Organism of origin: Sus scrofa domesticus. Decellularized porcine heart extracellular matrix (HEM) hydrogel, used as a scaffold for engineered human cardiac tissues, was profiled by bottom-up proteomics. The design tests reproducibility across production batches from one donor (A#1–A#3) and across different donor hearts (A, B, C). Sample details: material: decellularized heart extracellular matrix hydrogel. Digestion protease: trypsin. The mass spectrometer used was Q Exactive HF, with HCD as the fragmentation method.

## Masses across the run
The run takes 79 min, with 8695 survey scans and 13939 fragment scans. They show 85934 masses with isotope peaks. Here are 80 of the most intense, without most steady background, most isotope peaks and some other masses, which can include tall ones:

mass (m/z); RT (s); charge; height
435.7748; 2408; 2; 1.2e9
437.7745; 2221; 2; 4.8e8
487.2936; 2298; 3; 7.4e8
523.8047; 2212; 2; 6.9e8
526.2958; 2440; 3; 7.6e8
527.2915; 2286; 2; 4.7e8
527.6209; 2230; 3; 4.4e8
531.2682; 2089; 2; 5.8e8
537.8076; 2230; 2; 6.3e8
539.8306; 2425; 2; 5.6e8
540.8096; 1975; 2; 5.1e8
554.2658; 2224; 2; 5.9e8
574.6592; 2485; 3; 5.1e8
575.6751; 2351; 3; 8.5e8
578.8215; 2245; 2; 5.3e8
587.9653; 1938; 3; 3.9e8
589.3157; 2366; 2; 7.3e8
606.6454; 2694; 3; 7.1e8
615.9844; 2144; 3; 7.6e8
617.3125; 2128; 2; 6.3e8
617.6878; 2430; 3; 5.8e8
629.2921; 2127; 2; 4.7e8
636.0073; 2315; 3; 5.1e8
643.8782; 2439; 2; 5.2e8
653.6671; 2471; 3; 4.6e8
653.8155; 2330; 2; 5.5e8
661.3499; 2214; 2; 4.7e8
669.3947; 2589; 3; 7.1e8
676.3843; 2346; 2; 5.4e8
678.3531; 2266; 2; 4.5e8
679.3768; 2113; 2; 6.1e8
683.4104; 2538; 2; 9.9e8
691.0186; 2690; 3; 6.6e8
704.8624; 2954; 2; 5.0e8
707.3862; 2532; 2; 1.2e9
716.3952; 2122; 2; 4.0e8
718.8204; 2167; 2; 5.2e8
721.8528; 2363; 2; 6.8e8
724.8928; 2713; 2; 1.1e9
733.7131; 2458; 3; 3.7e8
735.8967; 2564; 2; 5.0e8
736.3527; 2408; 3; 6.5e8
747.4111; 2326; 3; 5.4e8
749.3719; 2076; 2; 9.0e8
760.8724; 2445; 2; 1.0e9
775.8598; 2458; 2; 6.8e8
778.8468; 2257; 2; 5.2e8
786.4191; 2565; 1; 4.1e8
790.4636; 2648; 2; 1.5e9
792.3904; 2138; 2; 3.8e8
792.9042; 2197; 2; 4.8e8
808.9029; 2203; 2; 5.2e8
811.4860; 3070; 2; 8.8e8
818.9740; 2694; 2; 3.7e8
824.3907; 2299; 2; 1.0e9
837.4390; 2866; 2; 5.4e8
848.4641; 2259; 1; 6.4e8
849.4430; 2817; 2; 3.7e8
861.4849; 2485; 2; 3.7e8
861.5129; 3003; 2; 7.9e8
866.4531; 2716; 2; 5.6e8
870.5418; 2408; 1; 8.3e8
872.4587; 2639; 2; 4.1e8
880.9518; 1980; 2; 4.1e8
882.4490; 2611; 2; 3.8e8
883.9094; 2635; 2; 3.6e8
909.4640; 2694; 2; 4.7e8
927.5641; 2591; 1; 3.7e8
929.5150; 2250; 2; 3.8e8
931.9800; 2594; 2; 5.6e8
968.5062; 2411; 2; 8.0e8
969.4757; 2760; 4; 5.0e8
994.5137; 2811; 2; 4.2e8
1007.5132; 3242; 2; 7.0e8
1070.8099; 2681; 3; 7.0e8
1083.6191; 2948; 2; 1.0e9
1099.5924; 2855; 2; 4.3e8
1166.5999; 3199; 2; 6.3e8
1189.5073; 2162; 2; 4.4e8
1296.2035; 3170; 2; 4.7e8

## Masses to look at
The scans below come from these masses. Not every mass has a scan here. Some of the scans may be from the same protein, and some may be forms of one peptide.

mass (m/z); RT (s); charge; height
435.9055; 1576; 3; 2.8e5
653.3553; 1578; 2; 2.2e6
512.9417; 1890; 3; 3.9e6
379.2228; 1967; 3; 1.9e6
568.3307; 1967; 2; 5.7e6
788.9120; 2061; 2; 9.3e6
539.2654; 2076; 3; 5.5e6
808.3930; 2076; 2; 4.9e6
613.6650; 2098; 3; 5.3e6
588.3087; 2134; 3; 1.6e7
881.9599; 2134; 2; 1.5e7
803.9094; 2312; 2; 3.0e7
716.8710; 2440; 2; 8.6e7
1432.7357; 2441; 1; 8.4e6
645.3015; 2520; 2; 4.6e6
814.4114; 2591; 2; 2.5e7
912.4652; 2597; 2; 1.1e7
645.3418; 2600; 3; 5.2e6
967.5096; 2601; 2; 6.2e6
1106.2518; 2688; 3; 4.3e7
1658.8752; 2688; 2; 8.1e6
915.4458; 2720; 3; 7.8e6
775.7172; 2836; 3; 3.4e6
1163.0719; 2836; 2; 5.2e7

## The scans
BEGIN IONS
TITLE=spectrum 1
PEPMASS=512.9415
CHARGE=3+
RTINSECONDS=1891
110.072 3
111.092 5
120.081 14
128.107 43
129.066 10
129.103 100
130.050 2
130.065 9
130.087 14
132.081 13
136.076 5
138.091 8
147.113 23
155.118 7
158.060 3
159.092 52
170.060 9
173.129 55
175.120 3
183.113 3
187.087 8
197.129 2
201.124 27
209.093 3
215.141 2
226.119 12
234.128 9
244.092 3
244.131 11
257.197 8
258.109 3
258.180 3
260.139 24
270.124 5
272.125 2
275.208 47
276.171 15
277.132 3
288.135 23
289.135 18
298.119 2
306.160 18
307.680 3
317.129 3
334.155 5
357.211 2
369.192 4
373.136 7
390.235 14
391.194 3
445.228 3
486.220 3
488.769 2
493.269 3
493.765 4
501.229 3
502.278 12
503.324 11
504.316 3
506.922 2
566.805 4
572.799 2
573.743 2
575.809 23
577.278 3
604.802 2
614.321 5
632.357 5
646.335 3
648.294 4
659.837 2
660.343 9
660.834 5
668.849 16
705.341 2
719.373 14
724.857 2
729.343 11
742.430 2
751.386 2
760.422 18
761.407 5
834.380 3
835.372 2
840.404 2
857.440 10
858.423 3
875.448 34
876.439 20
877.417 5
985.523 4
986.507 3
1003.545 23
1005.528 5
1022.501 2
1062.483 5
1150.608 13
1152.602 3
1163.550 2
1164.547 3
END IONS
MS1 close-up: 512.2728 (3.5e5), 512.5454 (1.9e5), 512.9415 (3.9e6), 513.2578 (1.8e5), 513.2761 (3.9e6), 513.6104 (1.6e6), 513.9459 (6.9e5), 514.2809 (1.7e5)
Suggested sequence: VTWFKDGAEIDKK (99%)
Source protein: Titin (A0A8D0P1X1)
Peak assignments: 120.081 is immonium F, 129.066 is internal GA, 129.103 is y1-H2O, 130.087 is y1-NH3, 147.113 is y1, 159.092 is immonium W, 173.129 is a2, 183.113 is b2-H2O, 201.124 is b2, 244.092 is internal DGA, 244.131 is internal KD, 257.197 is y2-H2O, 258.109 is internal GAE, 258.180 is y2-NH3, 260.139 is internal TW-CO, 270.124 is internal TW-H2O, 275.208 is y2, 276.171 is internal FK, 288.135 is internal TW, 306.160 is internal WF-CO, 307.680 is y5-H2O^2, 334.155 is internal WF, 357.211 is internal IDK, 369.192 is b3-H2O, 373.136 is internal DGAE, 390.235 is y3, 493.269 is y9-H2O^2, 493.765 is y9-NH3^2, 502.278 is y9^2, 503.324 is y4, 566.805 is y10-H2O^2, 575.809 is y10^2, 577.278 is internal WFKD, 632.357 is y5, 668.849 is y11^2, 719.373 is y12^2, 760.422 is y7, 857.440 is y8-H2O, 858.423 is y8-NH3, 875.448 is y8, 1003.545 is y9, 1150.608 is y10

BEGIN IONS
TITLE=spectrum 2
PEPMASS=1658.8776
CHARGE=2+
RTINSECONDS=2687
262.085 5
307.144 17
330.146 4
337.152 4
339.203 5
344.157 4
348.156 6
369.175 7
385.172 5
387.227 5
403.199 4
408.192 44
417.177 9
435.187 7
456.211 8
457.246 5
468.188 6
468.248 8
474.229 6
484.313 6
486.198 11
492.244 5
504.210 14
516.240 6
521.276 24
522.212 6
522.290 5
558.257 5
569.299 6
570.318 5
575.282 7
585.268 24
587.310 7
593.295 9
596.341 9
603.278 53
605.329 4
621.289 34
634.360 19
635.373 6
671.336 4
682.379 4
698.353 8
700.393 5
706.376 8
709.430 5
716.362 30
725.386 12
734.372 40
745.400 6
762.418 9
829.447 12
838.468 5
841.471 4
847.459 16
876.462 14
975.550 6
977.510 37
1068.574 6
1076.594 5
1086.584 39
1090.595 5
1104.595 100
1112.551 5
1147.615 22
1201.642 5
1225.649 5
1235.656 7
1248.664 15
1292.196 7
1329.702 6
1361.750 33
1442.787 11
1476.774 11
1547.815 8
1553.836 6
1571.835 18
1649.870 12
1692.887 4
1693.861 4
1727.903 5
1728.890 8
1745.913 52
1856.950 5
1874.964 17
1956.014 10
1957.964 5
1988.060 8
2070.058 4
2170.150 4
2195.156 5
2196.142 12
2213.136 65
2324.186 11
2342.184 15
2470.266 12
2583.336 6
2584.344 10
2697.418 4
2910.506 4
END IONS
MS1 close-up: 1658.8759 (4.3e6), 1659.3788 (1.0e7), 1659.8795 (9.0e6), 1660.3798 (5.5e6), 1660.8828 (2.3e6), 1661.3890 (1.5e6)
Suggested sequence: EAFSSVIIKEPQIEPTADLTGITNQLITC(+57.02)K (99%)
Source protein: Titin (A0A8D0P1X1)
Peak assignments: 262.085 is internal TC(+57.02), 307.144 is y2, 330.146 is b3-H2O, 339.203 is internal PQI, 344.157 is internal TNQ, 348.156 is b3, 385.172 is internal PTAD, 387.227 is internal SSVI, 408.192 is y3, 417.177 is b4-H2O, 435.187 is b4, 468.248 is internal EPQI, 484.313 is internal IIKE, 504.210 is b5-H2O, 521.276 is y4, 593.295 is a6, 603.278 is b6-H2O, 621.289 is b6, 634.360 is y5, 706.376 is a7, 716.362 is b7-H2O, 734.372 is b7, 762.418 is y6, 829.447 is b8-H2O, 847.459 is b8, 876.462 is y7, 975.550 is b9, 977.510 is y8, 1076.594 is a10, 1086.584 is b10-H2O, 1090.595 is y9, 1104.595 is b10, 1147.615 is y10, 1201.642 is b11, 1235.656 is y22^2, 1248.664 is y11, 1292.196 is y23^2, 1329.702 is b12, 1361.750 is y12, 1442.787 is b13, 1476.774 is y13, 1547.815 is y14, 1553.836 is b14-H2O, 1571.835 is b14, 1649.870 is p-H2O^2, 1727.903 is y16-H2O, 1728.890 is y16-NH3, 1745.913 is y16, 1856.950 is y17-H2O, 1874.964 is y17, 1956.014 is b18, 2170.150 is b20, 2195.156 is y20-H2O, 2196.142 is y20-NH3, 2213.136 is y20, 2324.186 is y21-H2O, 2342.184 is y21

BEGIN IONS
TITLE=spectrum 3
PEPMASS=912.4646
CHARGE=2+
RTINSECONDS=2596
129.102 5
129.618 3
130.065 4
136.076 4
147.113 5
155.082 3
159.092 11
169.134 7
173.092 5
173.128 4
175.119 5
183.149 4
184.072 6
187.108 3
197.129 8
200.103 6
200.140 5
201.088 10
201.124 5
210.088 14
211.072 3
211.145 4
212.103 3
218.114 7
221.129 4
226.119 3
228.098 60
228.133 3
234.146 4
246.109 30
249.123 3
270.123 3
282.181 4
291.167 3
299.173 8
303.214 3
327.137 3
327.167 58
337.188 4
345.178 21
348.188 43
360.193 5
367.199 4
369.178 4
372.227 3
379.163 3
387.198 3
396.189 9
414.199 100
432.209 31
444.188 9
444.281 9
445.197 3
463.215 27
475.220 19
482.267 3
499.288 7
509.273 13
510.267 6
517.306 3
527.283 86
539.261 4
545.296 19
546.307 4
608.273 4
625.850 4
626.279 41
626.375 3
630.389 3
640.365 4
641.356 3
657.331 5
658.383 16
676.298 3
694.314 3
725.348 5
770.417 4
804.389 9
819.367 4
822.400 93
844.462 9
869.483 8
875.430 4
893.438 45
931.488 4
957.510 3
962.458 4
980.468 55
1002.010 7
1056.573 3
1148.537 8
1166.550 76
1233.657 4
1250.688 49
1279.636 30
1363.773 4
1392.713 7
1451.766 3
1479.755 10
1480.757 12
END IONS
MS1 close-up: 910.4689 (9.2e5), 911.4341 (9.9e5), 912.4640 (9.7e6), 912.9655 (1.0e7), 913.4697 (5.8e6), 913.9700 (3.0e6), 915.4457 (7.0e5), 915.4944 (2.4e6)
Suggested sequence: (+57.02)-STVSLIWSAPVYDGGSK (75%); alternatively another sequence or form (25%)
Source protein: Titin (A0A8D0P1X1), if the peptide is right
Peak assignments: 129.102 is y1-H2O, 136.076 is immonium Y, 147.113 is y1, 159.092 is immonium W, 169.134 is internal PV-CO, 173.128 is internal TV-CO, 187.108 is internal VS, 197.129 is internal PV, 201.124 is internal TV, 218.114 is a2, 228.098 is b2-H2O, 234.146 is y2, 246.109 is b2, 291.167 is y3, 327.167 is b3-H2O, 345.178 is b3, 348.188 is y4, 360.193 is internal PVY, 414.199 is b4-H2O, 432.209 is b4, 463.215 is y5, 475.220 is internal PVYD, 527.283 is b5-H2O, 545.296 is b5, 608.273 is y6-H2O, 626.279 is y6, 640.365 is b6-H2O, 658.383 is b6, 725.348 is y7, 804.389 is y8-H2O, 822.400 is y8, 844.462 is b7, 875.430 is y9-H2O, 893.438 is y9, 931.488 is b8, 962.458 is y10-H2O, 980.468 is y10, 1148.537 is y11-H2O, 1166.550 is y11, 1279.636 is y12, 1392.713 is y13, 1479.755 is y14, 1480.757 is y14 M+1

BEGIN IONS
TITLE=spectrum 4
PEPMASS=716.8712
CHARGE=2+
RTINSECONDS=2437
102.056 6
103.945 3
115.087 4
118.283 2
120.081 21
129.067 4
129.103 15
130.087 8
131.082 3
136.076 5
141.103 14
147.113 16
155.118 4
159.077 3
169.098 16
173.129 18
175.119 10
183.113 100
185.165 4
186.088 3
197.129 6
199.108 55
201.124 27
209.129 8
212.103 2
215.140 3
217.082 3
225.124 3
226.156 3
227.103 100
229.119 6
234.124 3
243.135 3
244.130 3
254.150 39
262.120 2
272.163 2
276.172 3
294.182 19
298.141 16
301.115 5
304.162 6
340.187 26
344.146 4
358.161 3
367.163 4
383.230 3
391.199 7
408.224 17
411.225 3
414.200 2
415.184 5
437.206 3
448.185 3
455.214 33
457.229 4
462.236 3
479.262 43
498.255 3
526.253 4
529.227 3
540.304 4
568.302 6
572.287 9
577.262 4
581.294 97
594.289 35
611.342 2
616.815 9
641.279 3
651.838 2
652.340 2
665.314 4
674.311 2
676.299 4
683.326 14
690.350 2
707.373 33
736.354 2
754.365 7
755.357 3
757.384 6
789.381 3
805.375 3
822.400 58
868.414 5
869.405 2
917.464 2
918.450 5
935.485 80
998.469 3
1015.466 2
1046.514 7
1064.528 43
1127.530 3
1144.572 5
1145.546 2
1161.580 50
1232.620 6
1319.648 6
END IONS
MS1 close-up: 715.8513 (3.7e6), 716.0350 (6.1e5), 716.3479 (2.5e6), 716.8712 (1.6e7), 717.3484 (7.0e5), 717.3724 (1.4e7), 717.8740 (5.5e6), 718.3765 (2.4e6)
Suggested sequence: LSAPELDIDANFK (99%)
Source protein: Titin (A0A8D0P1X1)
Peak assignments: 102.056 is immonium E, 120.081 is immonium F, 129.103 is y1-H2O, 130.087 is y1-NH3, 131.082 is internal SA-CO, 141.103 is internal AP-CO, 147.113 is y1, 159.077 is internal SA, 169.098 is internal AP, 173.129 is a2, 183.113 is b2-H2O, 186.088 is internal AN, 199.108 is internal PE-CO, 201.124 is b2, 215.140 is internal EL-CO, 225.124 is internal EL-H2O, 227.103 is internal PE, 229.119 is internal LD, 234.124 is internal NF-CO, 243.135 is internal EL, 254.150 is b3-H2O, 262.120 is internal NF, 272.163 is b3, 276.172 is y2-H2O, 294.182 is y2, 298.141 is internal APE, 301.115 is internal DAN, 340.187 is internal PEL, 344.146 is internal DID, 358.161 is internal ELD, 391.199 is y3-NH3, 408.224 is y3, 411.225 is internal APEL, 414.200 is internal IDAN, 415.184 is internal DIDA, 448.185 is internal DANF, 455.214 is internal PELD, 457.229 is internal LDID, 462.236 is y4-NH3, 479.262 is y4, 498.255 is b5, 568.302 is internal PELDI, 572.287 is y10-H2O^2, 577.262 is y5-NH3, 581.294 is y10^2, 594.289 is y5, 611.342 is b6, 616.815 is y11^2, 683.326 is internal PELDID, 690.350 is y6-NH3, 707.373 is y6, 805.375 is y7-NH3, 822.400 is y7, 918.450 is y8-NH3, 935.485 is y8, 1046.514 is y9-H2O, 1064.528 is y9, 1161.580 is y10, 1232.620 is y11, 1319.648 is y12

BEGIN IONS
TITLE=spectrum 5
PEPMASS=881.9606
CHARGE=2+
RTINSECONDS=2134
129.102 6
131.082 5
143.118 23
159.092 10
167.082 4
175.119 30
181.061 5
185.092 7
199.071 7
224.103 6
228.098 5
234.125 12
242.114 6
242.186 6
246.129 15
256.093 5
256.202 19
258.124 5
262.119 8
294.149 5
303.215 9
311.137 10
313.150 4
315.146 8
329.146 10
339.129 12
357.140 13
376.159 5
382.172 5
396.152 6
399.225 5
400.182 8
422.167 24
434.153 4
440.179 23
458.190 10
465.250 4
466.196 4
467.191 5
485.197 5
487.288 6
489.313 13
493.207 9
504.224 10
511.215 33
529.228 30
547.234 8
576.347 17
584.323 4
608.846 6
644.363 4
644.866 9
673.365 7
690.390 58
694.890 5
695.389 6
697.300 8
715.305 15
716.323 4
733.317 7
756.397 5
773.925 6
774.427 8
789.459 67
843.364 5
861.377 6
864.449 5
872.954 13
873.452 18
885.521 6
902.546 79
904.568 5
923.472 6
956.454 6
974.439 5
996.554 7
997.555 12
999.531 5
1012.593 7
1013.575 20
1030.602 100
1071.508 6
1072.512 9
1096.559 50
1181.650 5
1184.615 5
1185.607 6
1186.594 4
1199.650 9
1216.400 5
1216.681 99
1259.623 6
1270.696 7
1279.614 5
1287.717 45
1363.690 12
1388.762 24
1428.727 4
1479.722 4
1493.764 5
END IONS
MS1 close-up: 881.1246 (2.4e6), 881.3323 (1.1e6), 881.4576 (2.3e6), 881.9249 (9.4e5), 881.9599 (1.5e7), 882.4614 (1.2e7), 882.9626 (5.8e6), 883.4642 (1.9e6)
Suggested sequence: ESGTTAWQLVNSSVKR (99%)
Source protein: Titin (A0A8D0P1X1)
Peak assignments: 159.092 is immonium W, 175.119 is y1, 199.071 is b2-H2O, 256.093 is b3-H2O, 258.124 is internal AW, 303.215 is y2, 315.146 is internal WQ, 357.140 is b4-H2O, 458.190 is b5-H2O, 489.313 is y4, 529.228 is b6-H2O, 547.234 is b6, 576.347 is y5, 608.846 is y10^2, 644.363 is y11^2, 673.365 is y6-NH3, 690.390 is y6, 694.890 is y12^2, 695.389 is y12^2 M+1, 715.305 is b7-H2O, 733.317 is b7, 773.925 is y14^2, 774.427 is y14^2 M+1, 789.459 is y7, 843.364 is b8-H2O, 861.377 is b8, 872.954 is p-H2O^2, 873.452 is p-NH3^2, 885.521 is y8-NH3, 902.546 is y8, 956.454 is b9-H2O, 1012.593 is y9-H2O, 1013.575 is y9-NH3, 1030.602 is y9, 1199.650 is y10-NH3, 1216.681 is y10, 1270.696 is y11-NH3, 1287.717 is y11, 1388.762 is y12

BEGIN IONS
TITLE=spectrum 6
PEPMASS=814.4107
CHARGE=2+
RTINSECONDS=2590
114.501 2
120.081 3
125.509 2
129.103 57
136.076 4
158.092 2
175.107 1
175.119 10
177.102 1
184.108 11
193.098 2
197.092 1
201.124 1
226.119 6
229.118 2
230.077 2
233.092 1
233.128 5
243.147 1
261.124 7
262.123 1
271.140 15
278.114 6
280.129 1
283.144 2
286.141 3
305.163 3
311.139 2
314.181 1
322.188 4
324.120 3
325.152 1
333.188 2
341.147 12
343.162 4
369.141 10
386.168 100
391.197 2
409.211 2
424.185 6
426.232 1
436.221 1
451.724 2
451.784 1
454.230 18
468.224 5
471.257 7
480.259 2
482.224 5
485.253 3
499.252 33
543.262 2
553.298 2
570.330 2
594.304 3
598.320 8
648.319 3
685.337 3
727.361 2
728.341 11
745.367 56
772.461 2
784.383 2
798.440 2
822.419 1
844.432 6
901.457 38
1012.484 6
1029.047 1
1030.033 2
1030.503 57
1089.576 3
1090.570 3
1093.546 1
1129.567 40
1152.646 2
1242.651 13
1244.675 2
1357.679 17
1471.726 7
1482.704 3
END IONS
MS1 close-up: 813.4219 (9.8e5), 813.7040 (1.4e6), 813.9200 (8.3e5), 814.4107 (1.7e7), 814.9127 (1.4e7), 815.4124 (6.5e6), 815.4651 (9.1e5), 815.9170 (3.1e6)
Suggested sequence: (+57.02)-VNDLVEGVPYYFR (85%); alternatively another sequence or form (15%)
Source protein: Titin (A0A8D0P1X1)
Peak assignments: 120.081 is immonium F, 129.103 is a1, 136.076 is immonium Y, 158.092 is y1-NH3, 175.119 is y1, 201.124 is internal DL-CO, 229.118 is internal DL, 230.077 is internal ND, 233.128 is internal PY-CO, 243.147 is a2, 261.124 is internal PY, 271.140 is b2, 283.144 is internal YF-CO, 286.141 is internal VEG, 305.163 is y2-NH3, 311.139 is internal YF, 322.188 is y2, 343.162 is internal NDL, 369.141 is b3-NH3, 386.168 is b3, 424.185 is internal PYY, 468.224 is y3-NH3, 471.257 is a4, 482.224 is b4-NH3, 485.253 is y3, 499.252 is b4, 598.320 is b5, 648.319 is y4, 727.361 is b6, 728.341 is y5-NH3, 745.367 is y5, 784.383 is b7, 844.432 is y6, 901.457 is y7, 1012.484 is y8-H2O, 1030.503 is y8, 1129.567 is y9, 1242.651 is y10, 1357.679 is y11, 1471.726 is y12

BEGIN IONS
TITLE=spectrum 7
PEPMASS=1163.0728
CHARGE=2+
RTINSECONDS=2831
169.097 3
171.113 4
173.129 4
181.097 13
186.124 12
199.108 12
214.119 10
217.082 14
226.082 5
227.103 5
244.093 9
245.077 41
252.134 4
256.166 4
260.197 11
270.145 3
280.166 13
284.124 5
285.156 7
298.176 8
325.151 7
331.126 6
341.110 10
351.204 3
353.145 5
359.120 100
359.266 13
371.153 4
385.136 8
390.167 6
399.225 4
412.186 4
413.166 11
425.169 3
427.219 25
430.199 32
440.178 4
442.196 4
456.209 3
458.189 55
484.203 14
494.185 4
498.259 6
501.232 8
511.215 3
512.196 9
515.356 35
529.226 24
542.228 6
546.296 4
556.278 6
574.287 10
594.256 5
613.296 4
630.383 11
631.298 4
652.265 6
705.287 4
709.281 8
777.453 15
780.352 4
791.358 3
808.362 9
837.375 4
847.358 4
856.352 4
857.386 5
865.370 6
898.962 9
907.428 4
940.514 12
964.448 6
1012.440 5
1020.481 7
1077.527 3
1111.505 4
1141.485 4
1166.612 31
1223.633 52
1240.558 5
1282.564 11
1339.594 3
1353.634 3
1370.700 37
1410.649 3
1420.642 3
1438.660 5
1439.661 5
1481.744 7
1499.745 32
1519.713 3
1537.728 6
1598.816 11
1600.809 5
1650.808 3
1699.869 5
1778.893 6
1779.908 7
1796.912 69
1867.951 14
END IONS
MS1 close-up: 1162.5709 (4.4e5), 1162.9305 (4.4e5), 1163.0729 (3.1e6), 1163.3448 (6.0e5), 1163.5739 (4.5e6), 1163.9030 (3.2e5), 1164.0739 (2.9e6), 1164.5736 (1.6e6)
Suggested sequence: DENVAPTVEFGPEYFDGVVIK (99%)
Source protein: Titin (A0A8D0P1X1)
Peak assignments: 169.097 is internal AP, 171.113 is internal VA, 181.097 is internal PT-H2O, 186.124 is internal NV-CO, 199.108 is internal PT, 214.119 is internal NV, 217.082 is a2, 226.082 is internal EN-H2O, 227.103 is internal PE, 244.093 is internal EN, 245.077 is b2, 252.134 is internal APT-H2O, 256.166 is internal GVV, 260.197 is y2, 270.145 is internal APT, 280.166 is internal PTV-H2O, 284.124 is internal GPE, 285.156 is internal NVA, 298.176 is internal PTV, 331.126 is a3, 341.110 is b3-H2O, 359.120 is b3, 359.266 is y3, 390.167 is internal PEY, 427.219 is internal PTVE, 440.178 is b4-H2O, 458.189 is b4, 501.232 is a5, 511.215 is b5-H2O, 512.196 is b5-NH3, 515.356 is y5, 529.226 is b5, 574.287 is internal PTVEF, 630.383 is y6, 652.265 is internal PEYFD, 709.281 is internal PEYFDG, 777.453 is y7, 898.962 is y16^2, 940.514 is y8, 1166.612 is y10, 1223.633 is y11, 1370.700 is y12, 1481.744 is y13-H2O, 1499.745 is y13, 1598.816 is y14, 1699.869 is y15, 1778.893 is y16-H2O, 1779.908 is y16-H2O M+1, 1796.912 is y16, 1867.951 is y17

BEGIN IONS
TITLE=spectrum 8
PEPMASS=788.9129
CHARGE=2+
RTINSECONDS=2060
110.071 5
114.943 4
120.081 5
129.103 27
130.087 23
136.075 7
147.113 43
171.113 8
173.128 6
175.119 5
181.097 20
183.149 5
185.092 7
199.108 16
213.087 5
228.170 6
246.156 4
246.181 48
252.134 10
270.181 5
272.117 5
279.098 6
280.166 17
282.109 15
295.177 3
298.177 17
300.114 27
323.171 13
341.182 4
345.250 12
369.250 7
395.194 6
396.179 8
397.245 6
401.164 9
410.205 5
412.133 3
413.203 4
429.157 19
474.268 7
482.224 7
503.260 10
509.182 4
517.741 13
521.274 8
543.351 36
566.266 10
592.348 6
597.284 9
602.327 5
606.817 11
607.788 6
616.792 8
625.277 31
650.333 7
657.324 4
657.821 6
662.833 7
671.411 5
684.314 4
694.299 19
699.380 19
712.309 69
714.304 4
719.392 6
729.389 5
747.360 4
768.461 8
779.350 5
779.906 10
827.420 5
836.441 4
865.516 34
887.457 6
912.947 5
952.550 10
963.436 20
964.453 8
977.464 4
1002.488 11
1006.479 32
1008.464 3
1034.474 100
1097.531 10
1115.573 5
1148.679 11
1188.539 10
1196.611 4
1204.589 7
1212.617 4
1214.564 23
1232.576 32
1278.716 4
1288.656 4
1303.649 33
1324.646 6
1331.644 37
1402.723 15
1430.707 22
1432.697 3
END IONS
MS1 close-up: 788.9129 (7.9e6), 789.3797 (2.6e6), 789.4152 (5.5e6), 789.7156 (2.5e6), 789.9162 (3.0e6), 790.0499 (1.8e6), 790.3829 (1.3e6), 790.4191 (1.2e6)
Suggested sequence: C(+39.99)REPVSPPGAPTVVK (75%); alternatively another sequence or form (25%)
Source protein: Titin (A0A8D0P1X1), if the peptide is right
Peak assignments: 129.103 is y1-H2O, 130.087 is y1-NH3, 147.113 is y1, 171.113 is internal PT-CO, 181.097 is internal PT-H2O, 185.092 is internal SP, 199.108 is internal PT, 228.170 is y2-H2O, 246.181 is y2, 252.134 is internal PPG, 272.117 is a2, 280.166 is internal PTV-H2O, 298.177 is internal PTV, 300.114 is b2, 323.171 is internal PPGA, 345.250 is y3, 396.179 is b7-H2O^2, 397.245 is internal PTVV, 401.164 is a3, 412.133 is b3-NH3, 413.203 is internal EPVS, 429.157 is b3, 482.224 is b9^2, 509.182 is b4-NH3, 517.741 is b10^2, 521.274 is internal PPGAPT, 543.351 is y5, 566.266 is b11^2, 597.284 is a5, 607.788 is b12-H2O^2, 616.792 is b12^2, 625.277 is b5, 657.324 is b13-H2O^2, 657.821 is b13-H2O^2 M+1, 671.411 is y7, 684.314 is a6, 694.299 is b6-H2O, 712.309 is b6, 768.461 is y8, 779.906 is p-H2O^2, 865.516 is y9, 952.550 is y10, 963.436 is b9, 1006.479 is a10, 1034.474 is b10, 1148.679 is y12, 1214.564 is b12-H2O, 1232.576 is b12, 1303.649 is a13, 1331.644 is b13, 1402.723 is a14, 1430.707 is b14

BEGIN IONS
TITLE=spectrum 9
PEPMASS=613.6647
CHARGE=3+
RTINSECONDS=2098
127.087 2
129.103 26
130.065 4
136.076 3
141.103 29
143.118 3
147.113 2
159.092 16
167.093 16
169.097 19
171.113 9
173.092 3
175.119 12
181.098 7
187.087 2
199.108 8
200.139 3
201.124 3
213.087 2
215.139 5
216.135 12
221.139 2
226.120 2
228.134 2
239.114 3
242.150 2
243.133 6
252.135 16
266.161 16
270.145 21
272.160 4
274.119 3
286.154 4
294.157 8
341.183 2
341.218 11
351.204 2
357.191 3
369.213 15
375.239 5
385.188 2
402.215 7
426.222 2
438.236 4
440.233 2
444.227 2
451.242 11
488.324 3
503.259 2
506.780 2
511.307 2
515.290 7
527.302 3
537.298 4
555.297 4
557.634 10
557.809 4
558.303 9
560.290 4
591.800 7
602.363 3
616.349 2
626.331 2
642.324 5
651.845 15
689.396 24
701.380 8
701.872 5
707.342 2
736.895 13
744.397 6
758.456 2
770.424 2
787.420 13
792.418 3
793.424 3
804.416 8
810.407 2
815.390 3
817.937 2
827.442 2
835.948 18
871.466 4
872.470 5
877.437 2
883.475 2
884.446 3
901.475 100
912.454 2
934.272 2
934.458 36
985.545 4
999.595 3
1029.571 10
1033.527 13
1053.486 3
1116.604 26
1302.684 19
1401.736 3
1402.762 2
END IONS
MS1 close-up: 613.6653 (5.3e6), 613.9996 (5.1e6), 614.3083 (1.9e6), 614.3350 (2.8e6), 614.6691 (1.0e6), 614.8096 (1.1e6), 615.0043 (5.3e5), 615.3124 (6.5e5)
Suggested sequence: PAPTAVWSKPDSNLSIR (99%)
Source protein: Titin (A0A8D0P1X1)
Peak assignments: 141.103 is a2, 143.118 is internal AV-CO, 159.092 is immonium W, 169.097 is b2, 171.113 is internal AV, 173.092 is internal TA, 175.119 is y1, 181.098 is internal PT-H2O, 199.108 is internal PT, 200.139 is internal NL-CO, 201.124 is internal LS, 213.087 is internal PD, 216.135 is internal SK, 228.134 is internal NL, 252.135 is internal APT-H2O, 270.145 is internal APT, 272.160 is internal TAV, 274.119 is internal WS, 286.154 is internal VW, 341.183 is internal KPD, 357.191 is internal AVW, 369.213 is internal PTAV, 375.239 is y3, 402.215 is internal WSK, 438.236 is b5, 444.227 is internal AVWS, 451.242 is y8^2, 488.324 is y4, 506.780 is y9-NH3^2, 515.290 is y9^2, 555.297 is internal PTAVW, 557.634 is y15^3, 602.363 is y5, 642.324 is internal PTAVWS, 651.845 is y11^2, 689.396 is y6, 701.380 is y12^2, 736.895 is y13^2, 787.420 is y14^2, 804.416 is y7, 827.442 is y15-NH3^2, 835.948 is y15^2, 871.466 is y16^2, 884.446 is y8-NH3, 901.475 is y8, 1029.571 is y9, 1116.604 is y10, 1302.684 is y11

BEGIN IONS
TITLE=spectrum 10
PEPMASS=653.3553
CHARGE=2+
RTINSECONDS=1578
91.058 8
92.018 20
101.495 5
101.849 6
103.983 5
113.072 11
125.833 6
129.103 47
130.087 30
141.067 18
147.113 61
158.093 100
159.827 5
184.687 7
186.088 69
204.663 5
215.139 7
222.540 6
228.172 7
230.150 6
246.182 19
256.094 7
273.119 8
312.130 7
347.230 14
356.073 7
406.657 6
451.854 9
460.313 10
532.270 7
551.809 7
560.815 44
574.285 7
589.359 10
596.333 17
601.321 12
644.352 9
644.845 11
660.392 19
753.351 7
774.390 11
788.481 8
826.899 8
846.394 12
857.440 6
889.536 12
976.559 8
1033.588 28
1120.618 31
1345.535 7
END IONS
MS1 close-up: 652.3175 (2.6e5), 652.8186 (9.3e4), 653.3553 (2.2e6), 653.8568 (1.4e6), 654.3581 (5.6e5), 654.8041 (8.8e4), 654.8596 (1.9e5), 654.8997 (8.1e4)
Suggested sequence: NASGSTKAEITVK (99%)
Source protein: Titin (A0A8D0P1X1)
Peak assignments: 129.103 is y1-H2O, 130.087 is y1-NH3, 147.113 is y1, 158.093 is a2, 186.088 is b2, 215.139 is internal IT, 228.172 is y2-H2O, 230.150 is internal TK, 246.182 is y2, 256.094 is b3-NH3, 273.119 is b3, 312.130 is b4-H2O, 347.230 is y3, 460.313 is y4, 551.809 is y11-H2O^2, 560.815 is y11^2, 589.359 is y5, 596.333 is y12^2, 644.352 is p-H2O^2, 644.845 is p-NH3^2, 660.392 is y6, 788.481 is y7, 846.394 is b9, 889.536 is y8, 976.559 is y9, 1033.588 is y10, 1120.618 is y11

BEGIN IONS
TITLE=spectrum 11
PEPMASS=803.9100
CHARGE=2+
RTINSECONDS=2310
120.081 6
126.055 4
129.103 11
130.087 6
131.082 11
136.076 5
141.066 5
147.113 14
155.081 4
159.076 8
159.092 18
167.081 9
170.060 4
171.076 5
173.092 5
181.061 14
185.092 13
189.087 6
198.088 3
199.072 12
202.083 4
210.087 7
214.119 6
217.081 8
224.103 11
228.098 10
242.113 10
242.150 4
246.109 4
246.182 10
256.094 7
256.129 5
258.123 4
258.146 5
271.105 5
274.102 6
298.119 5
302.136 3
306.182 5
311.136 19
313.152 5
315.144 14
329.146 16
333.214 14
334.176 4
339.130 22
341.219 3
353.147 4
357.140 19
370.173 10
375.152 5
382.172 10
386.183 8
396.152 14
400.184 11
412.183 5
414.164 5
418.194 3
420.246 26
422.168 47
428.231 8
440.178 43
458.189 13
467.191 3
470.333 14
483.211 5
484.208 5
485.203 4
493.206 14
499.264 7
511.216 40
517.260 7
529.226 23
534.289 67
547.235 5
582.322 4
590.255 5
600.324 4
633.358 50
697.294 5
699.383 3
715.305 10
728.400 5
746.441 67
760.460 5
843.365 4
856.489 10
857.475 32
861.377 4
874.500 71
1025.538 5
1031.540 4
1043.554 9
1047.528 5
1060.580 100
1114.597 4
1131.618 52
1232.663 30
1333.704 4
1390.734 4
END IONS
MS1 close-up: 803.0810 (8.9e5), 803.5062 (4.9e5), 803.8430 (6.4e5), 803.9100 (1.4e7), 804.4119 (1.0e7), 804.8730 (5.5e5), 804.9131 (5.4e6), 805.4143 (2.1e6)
Against scan 5, this peptide measures about 156.10 Da lighter. Shared peaks include scan 5's b6 and b8. Moved by the same mass: scan 5's y2 to 147.113 (y1 here), y4 to 333.214 (y3 here), y5 to 420.246 (y4 here), y6 to 534.289 (y5 here), y7 to 633.358 (y6 here).
Suggested sequence: ESGTTAWQLVNSSVK (99%)
Source protein: Titin (A0A8D0P1X1)
Peak assignments: 129.103 is y1-H2O, 130.087 is y1-NH3, 131.082 is internal GT-CO, 141.066 is internal GT-H2O, 147.113 is y1, 155.081 is internal TA-H2O, 159.076 is internal GT, 159.092 is immonium W, 173.092 is internal TA, 189.087 is a2, 199.072 is b2-H2O, 202.083 is internal NS, 214.119 is internal VN, 217.081 is b2, 242.150 is internal QL, 246.109 is a3, 246.182 is y2, 256.094 is b3-H2O, 258.123 is internal AW, 274.102 is b3, 315.144 is internal WQ, 333.214 is y3, 341.219 is internal QLV, 357.140 is b4-H2O, 375.152 is b4, 386.183 is internal AWQ, 420.246 is y4, 428.231 is internal WQL, 458.189 is b5-H2O, 499.264 is internal AWQL, 517.260 is y5-NH3, 529.226 is b6-H2O, 534.289 is y5, 547.235 is b6, 633.358 is y6, 715.305 is b7-H2O, 746.441 is y7, 843.365 is b8-H2O, 856.489 is y8-H2O, 857.475 is y8-NH3, 861.377 is b8, 874.500 is y8, 1043.554 is y9-NH3, 1060.580 is y9, 1114.597 is y10-NH3, 1131.618 is y10, 1232.663 is y11, 1333.704 is y12, 1390.734 is y13

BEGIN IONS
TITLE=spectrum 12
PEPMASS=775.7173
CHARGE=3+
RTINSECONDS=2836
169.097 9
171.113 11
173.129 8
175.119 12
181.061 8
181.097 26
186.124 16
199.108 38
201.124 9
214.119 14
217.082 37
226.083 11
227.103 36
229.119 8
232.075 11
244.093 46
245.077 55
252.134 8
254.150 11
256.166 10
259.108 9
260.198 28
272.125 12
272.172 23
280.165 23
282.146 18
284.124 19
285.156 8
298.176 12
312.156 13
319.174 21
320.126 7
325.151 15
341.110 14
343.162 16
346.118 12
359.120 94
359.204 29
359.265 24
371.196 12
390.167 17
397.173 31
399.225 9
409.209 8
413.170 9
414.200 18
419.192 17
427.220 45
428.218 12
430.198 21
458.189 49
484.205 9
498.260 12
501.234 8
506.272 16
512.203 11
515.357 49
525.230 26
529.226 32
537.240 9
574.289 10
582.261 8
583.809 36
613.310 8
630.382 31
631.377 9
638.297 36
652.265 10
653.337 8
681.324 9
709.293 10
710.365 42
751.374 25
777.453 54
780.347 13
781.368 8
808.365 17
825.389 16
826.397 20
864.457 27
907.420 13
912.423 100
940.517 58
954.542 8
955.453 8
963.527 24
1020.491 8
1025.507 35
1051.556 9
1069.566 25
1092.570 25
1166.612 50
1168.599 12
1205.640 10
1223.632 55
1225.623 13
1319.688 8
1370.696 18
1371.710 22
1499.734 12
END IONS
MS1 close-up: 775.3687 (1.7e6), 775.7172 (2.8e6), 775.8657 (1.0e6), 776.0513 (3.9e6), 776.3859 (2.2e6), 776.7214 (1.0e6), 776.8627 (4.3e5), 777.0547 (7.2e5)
Same neutral mass as scan 7, in a different charge state and at about the same time. Recurring here: scan 7's y5, y6, y7, y8, y10, y11, y12 and y13.
Suggested sequence: DENVAPTVEFGPEYFDGVVIK (99%)
Source protein: Titin (A0A8D0P1X1)
Peak assignments: 217.082 is a2, 245.077 is b2, 256.166 is internal GVV, 260.198 is y2, 272.125 is internal DGV, 280.165 is internal PTV-H2O, 284.124 is internal GPE, 285.156 is internal NVA, 298.176 is internal PTV, 320.126 is internal FDG, 325.151 is internal ENV-H2O, 341.110 is b3-H2O, 343.162 is internal ENV, 359.120 is b3, 359.265 is y3, 371.196 is internal DGVV, 390.167 is internal PEY, 414.200 is internal ENVA, 419.192 is internal FDGV, 427.220 is internal PTVE, 458.189 is b4, 501.234 is a5, 512.203 is b5-NH3, 515.357 is y5, 529.226 is b5, 574.289 is internal PTVEF, 583.809 is y10^2, 630.382 is y6, 652.265 is internal PEYFD, 777.453 is y7, 826.397 is b8, 940.517 is y8, 1051.556 is y9-H2O, 1069.566 is y9, 1166.612 is y10, 1223.632 is y11, 1370.696 is y12, 1371.710 is y12 M+1, 1499.734 is y13

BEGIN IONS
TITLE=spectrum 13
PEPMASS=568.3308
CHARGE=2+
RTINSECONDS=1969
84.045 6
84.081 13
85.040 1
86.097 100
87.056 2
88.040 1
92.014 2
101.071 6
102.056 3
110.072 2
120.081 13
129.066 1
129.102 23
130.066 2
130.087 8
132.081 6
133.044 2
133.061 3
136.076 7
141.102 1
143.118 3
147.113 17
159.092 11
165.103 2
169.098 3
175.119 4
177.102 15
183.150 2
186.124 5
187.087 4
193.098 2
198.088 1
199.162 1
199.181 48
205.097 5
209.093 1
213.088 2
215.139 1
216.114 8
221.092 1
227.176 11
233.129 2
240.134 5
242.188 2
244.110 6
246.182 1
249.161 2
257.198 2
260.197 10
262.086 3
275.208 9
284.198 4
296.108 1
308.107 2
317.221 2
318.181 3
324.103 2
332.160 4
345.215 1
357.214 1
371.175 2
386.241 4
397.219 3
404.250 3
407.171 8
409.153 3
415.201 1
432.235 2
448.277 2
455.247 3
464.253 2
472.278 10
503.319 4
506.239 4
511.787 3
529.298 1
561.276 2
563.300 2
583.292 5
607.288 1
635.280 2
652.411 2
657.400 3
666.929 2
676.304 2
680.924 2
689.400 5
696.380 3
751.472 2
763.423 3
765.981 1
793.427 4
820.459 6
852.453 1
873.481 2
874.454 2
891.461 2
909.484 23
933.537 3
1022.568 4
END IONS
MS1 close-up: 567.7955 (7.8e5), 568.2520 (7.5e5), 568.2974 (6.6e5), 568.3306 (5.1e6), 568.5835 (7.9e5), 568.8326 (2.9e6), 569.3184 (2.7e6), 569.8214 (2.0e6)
Suggested sequence: IIGYWVEKK (99%)
Source protein: Titin (A0A8D0P1X1)
Peak assignments: 84.045 is immonium E-H2O, 84.081 is immonium K-NH3, 86.097 is immonium L/I, 102.056 is immonium E, 129.102 is y1-H2O, 130.087 is y1-NH3, 136.076 is immonium Y, 147.113 is y1, 159.092 is immonium W, 193.098 is internal GY-CO, 199.181 is a2, 221.092 is internal GY, 227.176 is b2, 257.198 is y2-H2O, 275.208 is y2, 284.198 is b3, 357.214 is internal VEK, 386.241 is y3-H2O, 404.250 is y3, 407.171 is internal GYW, 415.201 is internal WVE, 455.247 is y7^2, 503.319 is y4, 506.239 is internal GYWV, 511.787 is y8^2, 689.400 is y5, 909.484 is y7, 1022.568 is y8

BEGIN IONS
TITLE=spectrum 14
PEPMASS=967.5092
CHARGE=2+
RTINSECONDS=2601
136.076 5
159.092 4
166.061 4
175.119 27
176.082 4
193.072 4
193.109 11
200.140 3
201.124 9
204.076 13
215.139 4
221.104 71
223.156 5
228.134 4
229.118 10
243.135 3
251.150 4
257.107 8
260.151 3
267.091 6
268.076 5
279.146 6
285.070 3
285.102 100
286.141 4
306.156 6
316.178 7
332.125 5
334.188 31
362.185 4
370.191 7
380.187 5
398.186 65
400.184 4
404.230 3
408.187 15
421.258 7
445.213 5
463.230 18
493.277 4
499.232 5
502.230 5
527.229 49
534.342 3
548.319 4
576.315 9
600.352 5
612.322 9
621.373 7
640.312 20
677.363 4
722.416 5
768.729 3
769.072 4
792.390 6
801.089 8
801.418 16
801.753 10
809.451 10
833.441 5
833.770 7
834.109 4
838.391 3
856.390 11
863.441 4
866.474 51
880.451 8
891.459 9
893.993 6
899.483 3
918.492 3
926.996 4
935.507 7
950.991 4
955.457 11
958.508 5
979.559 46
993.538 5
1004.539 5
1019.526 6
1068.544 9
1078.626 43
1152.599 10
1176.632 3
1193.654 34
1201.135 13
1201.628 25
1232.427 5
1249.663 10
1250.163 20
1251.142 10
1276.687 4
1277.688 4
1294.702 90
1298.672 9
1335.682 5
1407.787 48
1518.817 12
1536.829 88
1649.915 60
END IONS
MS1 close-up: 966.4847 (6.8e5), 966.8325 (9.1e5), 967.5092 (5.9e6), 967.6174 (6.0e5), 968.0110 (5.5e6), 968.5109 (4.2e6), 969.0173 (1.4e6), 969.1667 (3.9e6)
Suggested sequence: M(+15.99)HIEITDVLGSTSLFVR (99%)
Source protein: Titin (A0A8D0P1X1)
Peak assignments: 175.119 is y1, 201.124 is internal SL, 215.139 is internal IT, 221.104 is b2-CH4SO, 223.156 is internal HI-CO, 243.135 is internal IE, 251.150 is internal HI, 257.107 is a2, 267.091 is b2-H2O, 285.102 is b2, 334.188 is b3-CH4SO, 370.191 is a3, 398.186 is b3, 404.230 is y3-NH3, 421.258 is y3, 463.230 is b4-CH4SO, 493.277 is internal HIEI, 499.232 is a4, 527.229 is b4, 534.342 is y4, 576.315 is b5-CH4SO, 612.322 is a5, 621.373 is y5, 640.312 is b5, 677.363 is b6-CH4SO, 722.416 is y6, 792.390 is b7-CH4SO, 809.451 is y7, 856.390 is b7, 866.474 is y8, 880.451 is b16^2, 891.459 is b8-CH4SO, 893.993 is y16^2, 935.507 is p-CH4SO^2, 955.457 is b8, 958.508 is p-H2O^2, 979.559 is y9, 1004.539 is b9-CH4SO, 1068.544 is b9, 1078.626 is y10, 1176.632 is y11-NH3, 1193.654 is y11, 1276.687 is y12-H2O, 1277.688 is y12-H2O M+1, 1294.702 is y12, 1407.787 is y13, 1518.817 is y14-H2O, 1536.829 is y14, 1649.915 is y15

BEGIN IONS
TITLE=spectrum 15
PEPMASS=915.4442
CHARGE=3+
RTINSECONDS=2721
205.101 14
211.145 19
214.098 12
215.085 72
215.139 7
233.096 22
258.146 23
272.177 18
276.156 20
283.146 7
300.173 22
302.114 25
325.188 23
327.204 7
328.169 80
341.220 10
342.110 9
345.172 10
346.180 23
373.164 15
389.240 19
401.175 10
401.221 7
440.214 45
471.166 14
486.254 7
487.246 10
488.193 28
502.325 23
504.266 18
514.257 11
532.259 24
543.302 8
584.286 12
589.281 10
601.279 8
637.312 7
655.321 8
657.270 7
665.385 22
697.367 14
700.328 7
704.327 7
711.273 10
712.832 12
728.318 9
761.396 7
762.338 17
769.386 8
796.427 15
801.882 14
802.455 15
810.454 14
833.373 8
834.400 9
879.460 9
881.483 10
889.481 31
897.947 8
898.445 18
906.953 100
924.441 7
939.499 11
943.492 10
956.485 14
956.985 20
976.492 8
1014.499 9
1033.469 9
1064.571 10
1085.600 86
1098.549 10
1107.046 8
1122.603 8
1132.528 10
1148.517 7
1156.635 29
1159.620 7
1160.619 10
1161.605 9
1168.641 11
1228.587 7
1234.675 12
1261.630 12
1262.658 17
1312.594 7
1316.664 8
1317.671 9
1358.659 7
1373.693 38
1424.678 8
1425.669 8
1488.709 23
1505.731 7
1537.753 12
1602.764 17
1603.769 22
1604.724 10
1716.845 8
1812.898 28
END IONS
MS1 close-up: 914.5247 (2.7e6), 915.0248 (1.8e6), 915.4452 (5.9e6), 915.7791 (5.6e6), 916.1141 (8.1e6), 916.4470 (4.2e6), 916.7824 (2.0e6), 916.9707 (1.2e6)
Suggested sequence: MTLWWDVPLNDGC(+57.02)APVSHYLIEK (99%)
Source protein: Titin (A0A8D0P1X1)
Peak assignments: 205.101 is a2, 211.145 is internal PL, 215.085 is b2-H2O, 215.139 is internal TL, 233.096 is b2, 258.146 is y2-H2O, 272.177 is internal LW-CO, 276.156 is y2, 300.173 is internal LW, 302.114 is internal WD, 325.188 is internal PLN, 328.169 is b3-H2O, 345.172 is internal WW-CO, 346.180 is b3, 373.164 is internal WW, 389.240 is y3, 401.221 is internal TLW, 440.214 is internal PLND, 486.254 is internal LWW, 488.193 is internal WWD, 502.325 is y4, 504.266 is a4, 532.259 is b4, 543.302 is y9^2, 584.286 is internal PVSHY, 601.279 is internal LWWD, 657.270 is internal PLNDGC(+57.02), 665.385 is y5, 697.367 is internal PVSHYL, 700.328 is b5-H2O, 801.882 is y14^2, 802.455 is y6, 833.373 is b6, 889.481 is y7, 897.947 is y16-H2O^2, 898.445 is y16-NH3^2, 906.953 is y16^2, 956.485 is y17^2, 956.985 is y17^2 M+1, 1085.600 is y9, 1107.046 is y19^2, 1156.635 is y10, 1316.664 is y11, 1317.671 is y11 M+1, 1373.693 is y12, 1488.709 is y13, 1602.764 is y14, 1603.769 is y14 M+1, 1812.898 is y16

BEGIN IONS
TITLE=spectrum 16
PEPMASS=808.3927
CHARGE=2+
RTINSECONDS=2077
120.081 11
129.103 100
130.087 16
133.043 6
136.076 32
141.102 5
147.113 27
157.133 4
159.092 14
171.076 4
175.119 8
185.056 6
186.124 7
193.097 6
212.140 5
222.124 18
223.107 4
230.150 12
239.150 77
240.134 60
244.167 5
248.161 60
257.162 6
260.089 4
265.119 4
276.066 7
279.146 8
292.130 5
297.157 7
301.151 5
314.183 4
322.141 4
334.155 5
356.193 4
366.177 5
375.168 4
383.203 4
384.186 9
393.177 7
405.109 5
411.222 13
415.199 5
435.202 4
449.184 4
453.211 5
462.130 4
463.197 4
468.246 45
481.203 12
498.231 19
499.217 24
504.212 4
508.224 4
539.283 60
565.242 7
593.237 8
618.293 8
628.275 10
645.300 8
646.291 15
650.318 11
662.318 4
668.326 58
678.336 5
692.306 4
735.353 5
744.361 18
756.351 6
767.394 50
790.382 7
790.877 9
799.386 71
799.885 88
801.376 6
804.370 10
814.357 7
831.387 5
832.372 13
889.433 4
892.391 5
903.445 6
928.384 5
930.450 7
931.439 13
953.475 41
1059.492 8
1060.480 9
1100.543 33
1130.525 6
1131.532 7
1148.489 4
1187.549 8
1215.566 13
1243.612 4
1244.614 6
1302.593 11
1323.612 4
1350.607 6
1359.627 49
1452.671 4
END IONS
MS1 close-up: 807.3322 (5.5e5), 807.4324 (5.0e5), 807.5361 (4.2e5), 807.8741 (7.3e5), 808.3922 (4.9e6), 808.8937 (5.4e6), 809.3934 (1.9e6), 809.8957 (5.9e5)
Suggested sequence: QKGSDFWVEAGYTK (99%)
Source protein: Titin (A0A8D0P1X1)
Peak assignments: 120.081 is immonium F, 129.103 is y1-H2O, 130.087 is y1-NH3, 136.076 is immonium Y, 147.113 is y1, 159.092 is immonium W, 186.124 is internal KG, 230.150 is y2-H2O, 239.150 is b2-H2O, 240.134 is b2-NH3, 248.161 is y2, 257.162 is b2, 260.089 is internal GSD, 265.119 is internal YT, 292.130 is internal AGY, 297.157 is b3-NH3, 314.183 is b3, 322.141 is internal GYT, 334.155 is internal FW, 383.203 is b4-H2O, 384.186 is b4-NH3, 393.177 is internal AGYT, 411.222 is y3, 415.199 is internal WVE, 449.184 is internal DFW, 468.246 is y4, 498.231 is b5-H2O, 499.217 is b5-NH3, 539.283 is y5, 645.300 is b6-H2O, 650.318 is y6-H2O, 668.326 is y6, 735.353 is y13-H2O^2, 744.361 is y13^2, 767.394 is y7, 799.386 is p-H2O^2, 799.885 is p-NH3^2, 831.387 is b7-H2O, 930.450 is b8-H2O, 931.439 is b8-NH3, 953.475 is y8, 1059.492 is b9-H2O, 1060.480 is b9-NH3, 1100.543 is y9, 1130.525 is b10-H2O, 1131.532 is b10-H2O M+1, 1187.549 is b11-H2O, 1215.566 is y10, 1302.593 is y11, 1350.607 is b12-H2O, 1359.627 is y12

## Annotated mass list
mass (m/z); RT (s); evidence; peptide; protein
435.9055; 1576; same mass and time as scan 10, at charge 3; NASGSTKAEITVK; Titin (A0A8D0P1X1)
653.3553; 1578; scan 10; NASGSTKAEITVK; Titin (A0A8D0P1X1)
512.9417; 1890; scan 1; VTWFKDGAEIDKK; Titin (A0A8D0P1X1)
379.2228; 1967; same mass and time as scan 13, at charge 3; IIGYWVEKK; Titin (A0A8D0P1X1)
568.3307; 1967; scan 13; IIGYWVEKK; Titin (A0A8D0P1X1)
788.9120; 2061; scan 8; C(+39.99)REPVSPPGAPTVVK (uncertain); Titin (A0A8D0P1X1), if the peptide is right
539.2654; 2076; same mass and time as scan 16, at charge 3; QKGSDFWVEAGYTK; Titin (A0A8D0P1X1)
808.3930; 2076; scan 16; QKGSDFWVEAGYTK; Titin (A0A8D0P1X1)
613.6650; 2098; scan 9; PAPTAVWSKPDSNLSIR; Titin (A0A8D0P1X1)
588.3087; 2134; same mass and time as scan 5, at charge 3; ESGTTAWQLVNSSVKR; Titin (A0A8D0P1X1)
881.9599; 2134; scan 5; ESGTTAWQLVNSSVKR; Titin (A0A8D0P1X1)
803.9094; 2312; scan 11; ESGTTAWQLVNSSVK; Titin (A0A8D0P1X1)
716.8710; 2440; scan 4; LSAPELDIDANFK; Titin (A0A8D0P1X1)
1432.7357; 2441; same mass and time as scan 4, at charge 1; LSAPELDIDANFK; Titin (A0A8D0P1X1)
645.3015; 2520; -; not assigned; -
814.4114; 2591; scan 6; (+57.02)-VNDLVEGVPYYFR; Titin (A0A8D0P1X1)
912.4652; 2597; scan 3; (+57.02)-STVSLIWSAPVYDGGSK (uncertain); Titin (A0A8D0P1X1), if the peptide is right
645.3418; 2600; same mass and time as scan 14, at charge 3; M(+15.99)HIEITDVLGSTSLFVR; Titin (A0A8D0P1X1)
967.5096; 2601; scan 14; M(+15.99)HIEITDVLGSTSLFVR; Titin (A0A8D0P1X1)
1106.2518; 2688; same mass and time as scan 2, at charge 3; EAFSSVIIKEPQIEPTADLTGITNQLITC(+57.02)K; Titin (A0A8D0P1X1)
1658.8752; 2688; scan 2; EAFSSVIIKEPQIEPTADLTGITNQLITC(+57.02)K; Titin (A0A8D0P1X1)
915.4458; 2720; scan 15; MTLWWDVPLNDGC(+57.02)APVSHYLIEK; Titin (A0A8D0P1X1)
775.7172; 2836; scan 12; DENVAPTVEFGPEYFDGVVIK; Titin (A0A8D0P1X1)
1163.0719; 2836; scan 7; DENVAPTVEFGPEYFDGVVIK; Titin (A0A8D0P1X1)

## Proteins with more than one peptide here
- Scans 1, 2, 4, 5, 6, 7, 9, 10, 11, 12, 13, 14, 15 and 16: 13 peptides of Titin (A0A8D0P1X1). These scans cover residues 21559-21579, 21598-21627, 21643-21655, 21677-21699, 21960-21972, 21993-22009, 22117-22129, 22194-22207, 22239-22268, 22390-22405 and 22480-22488 of its 27034 residues. Scans 3 and 8 may belong here too.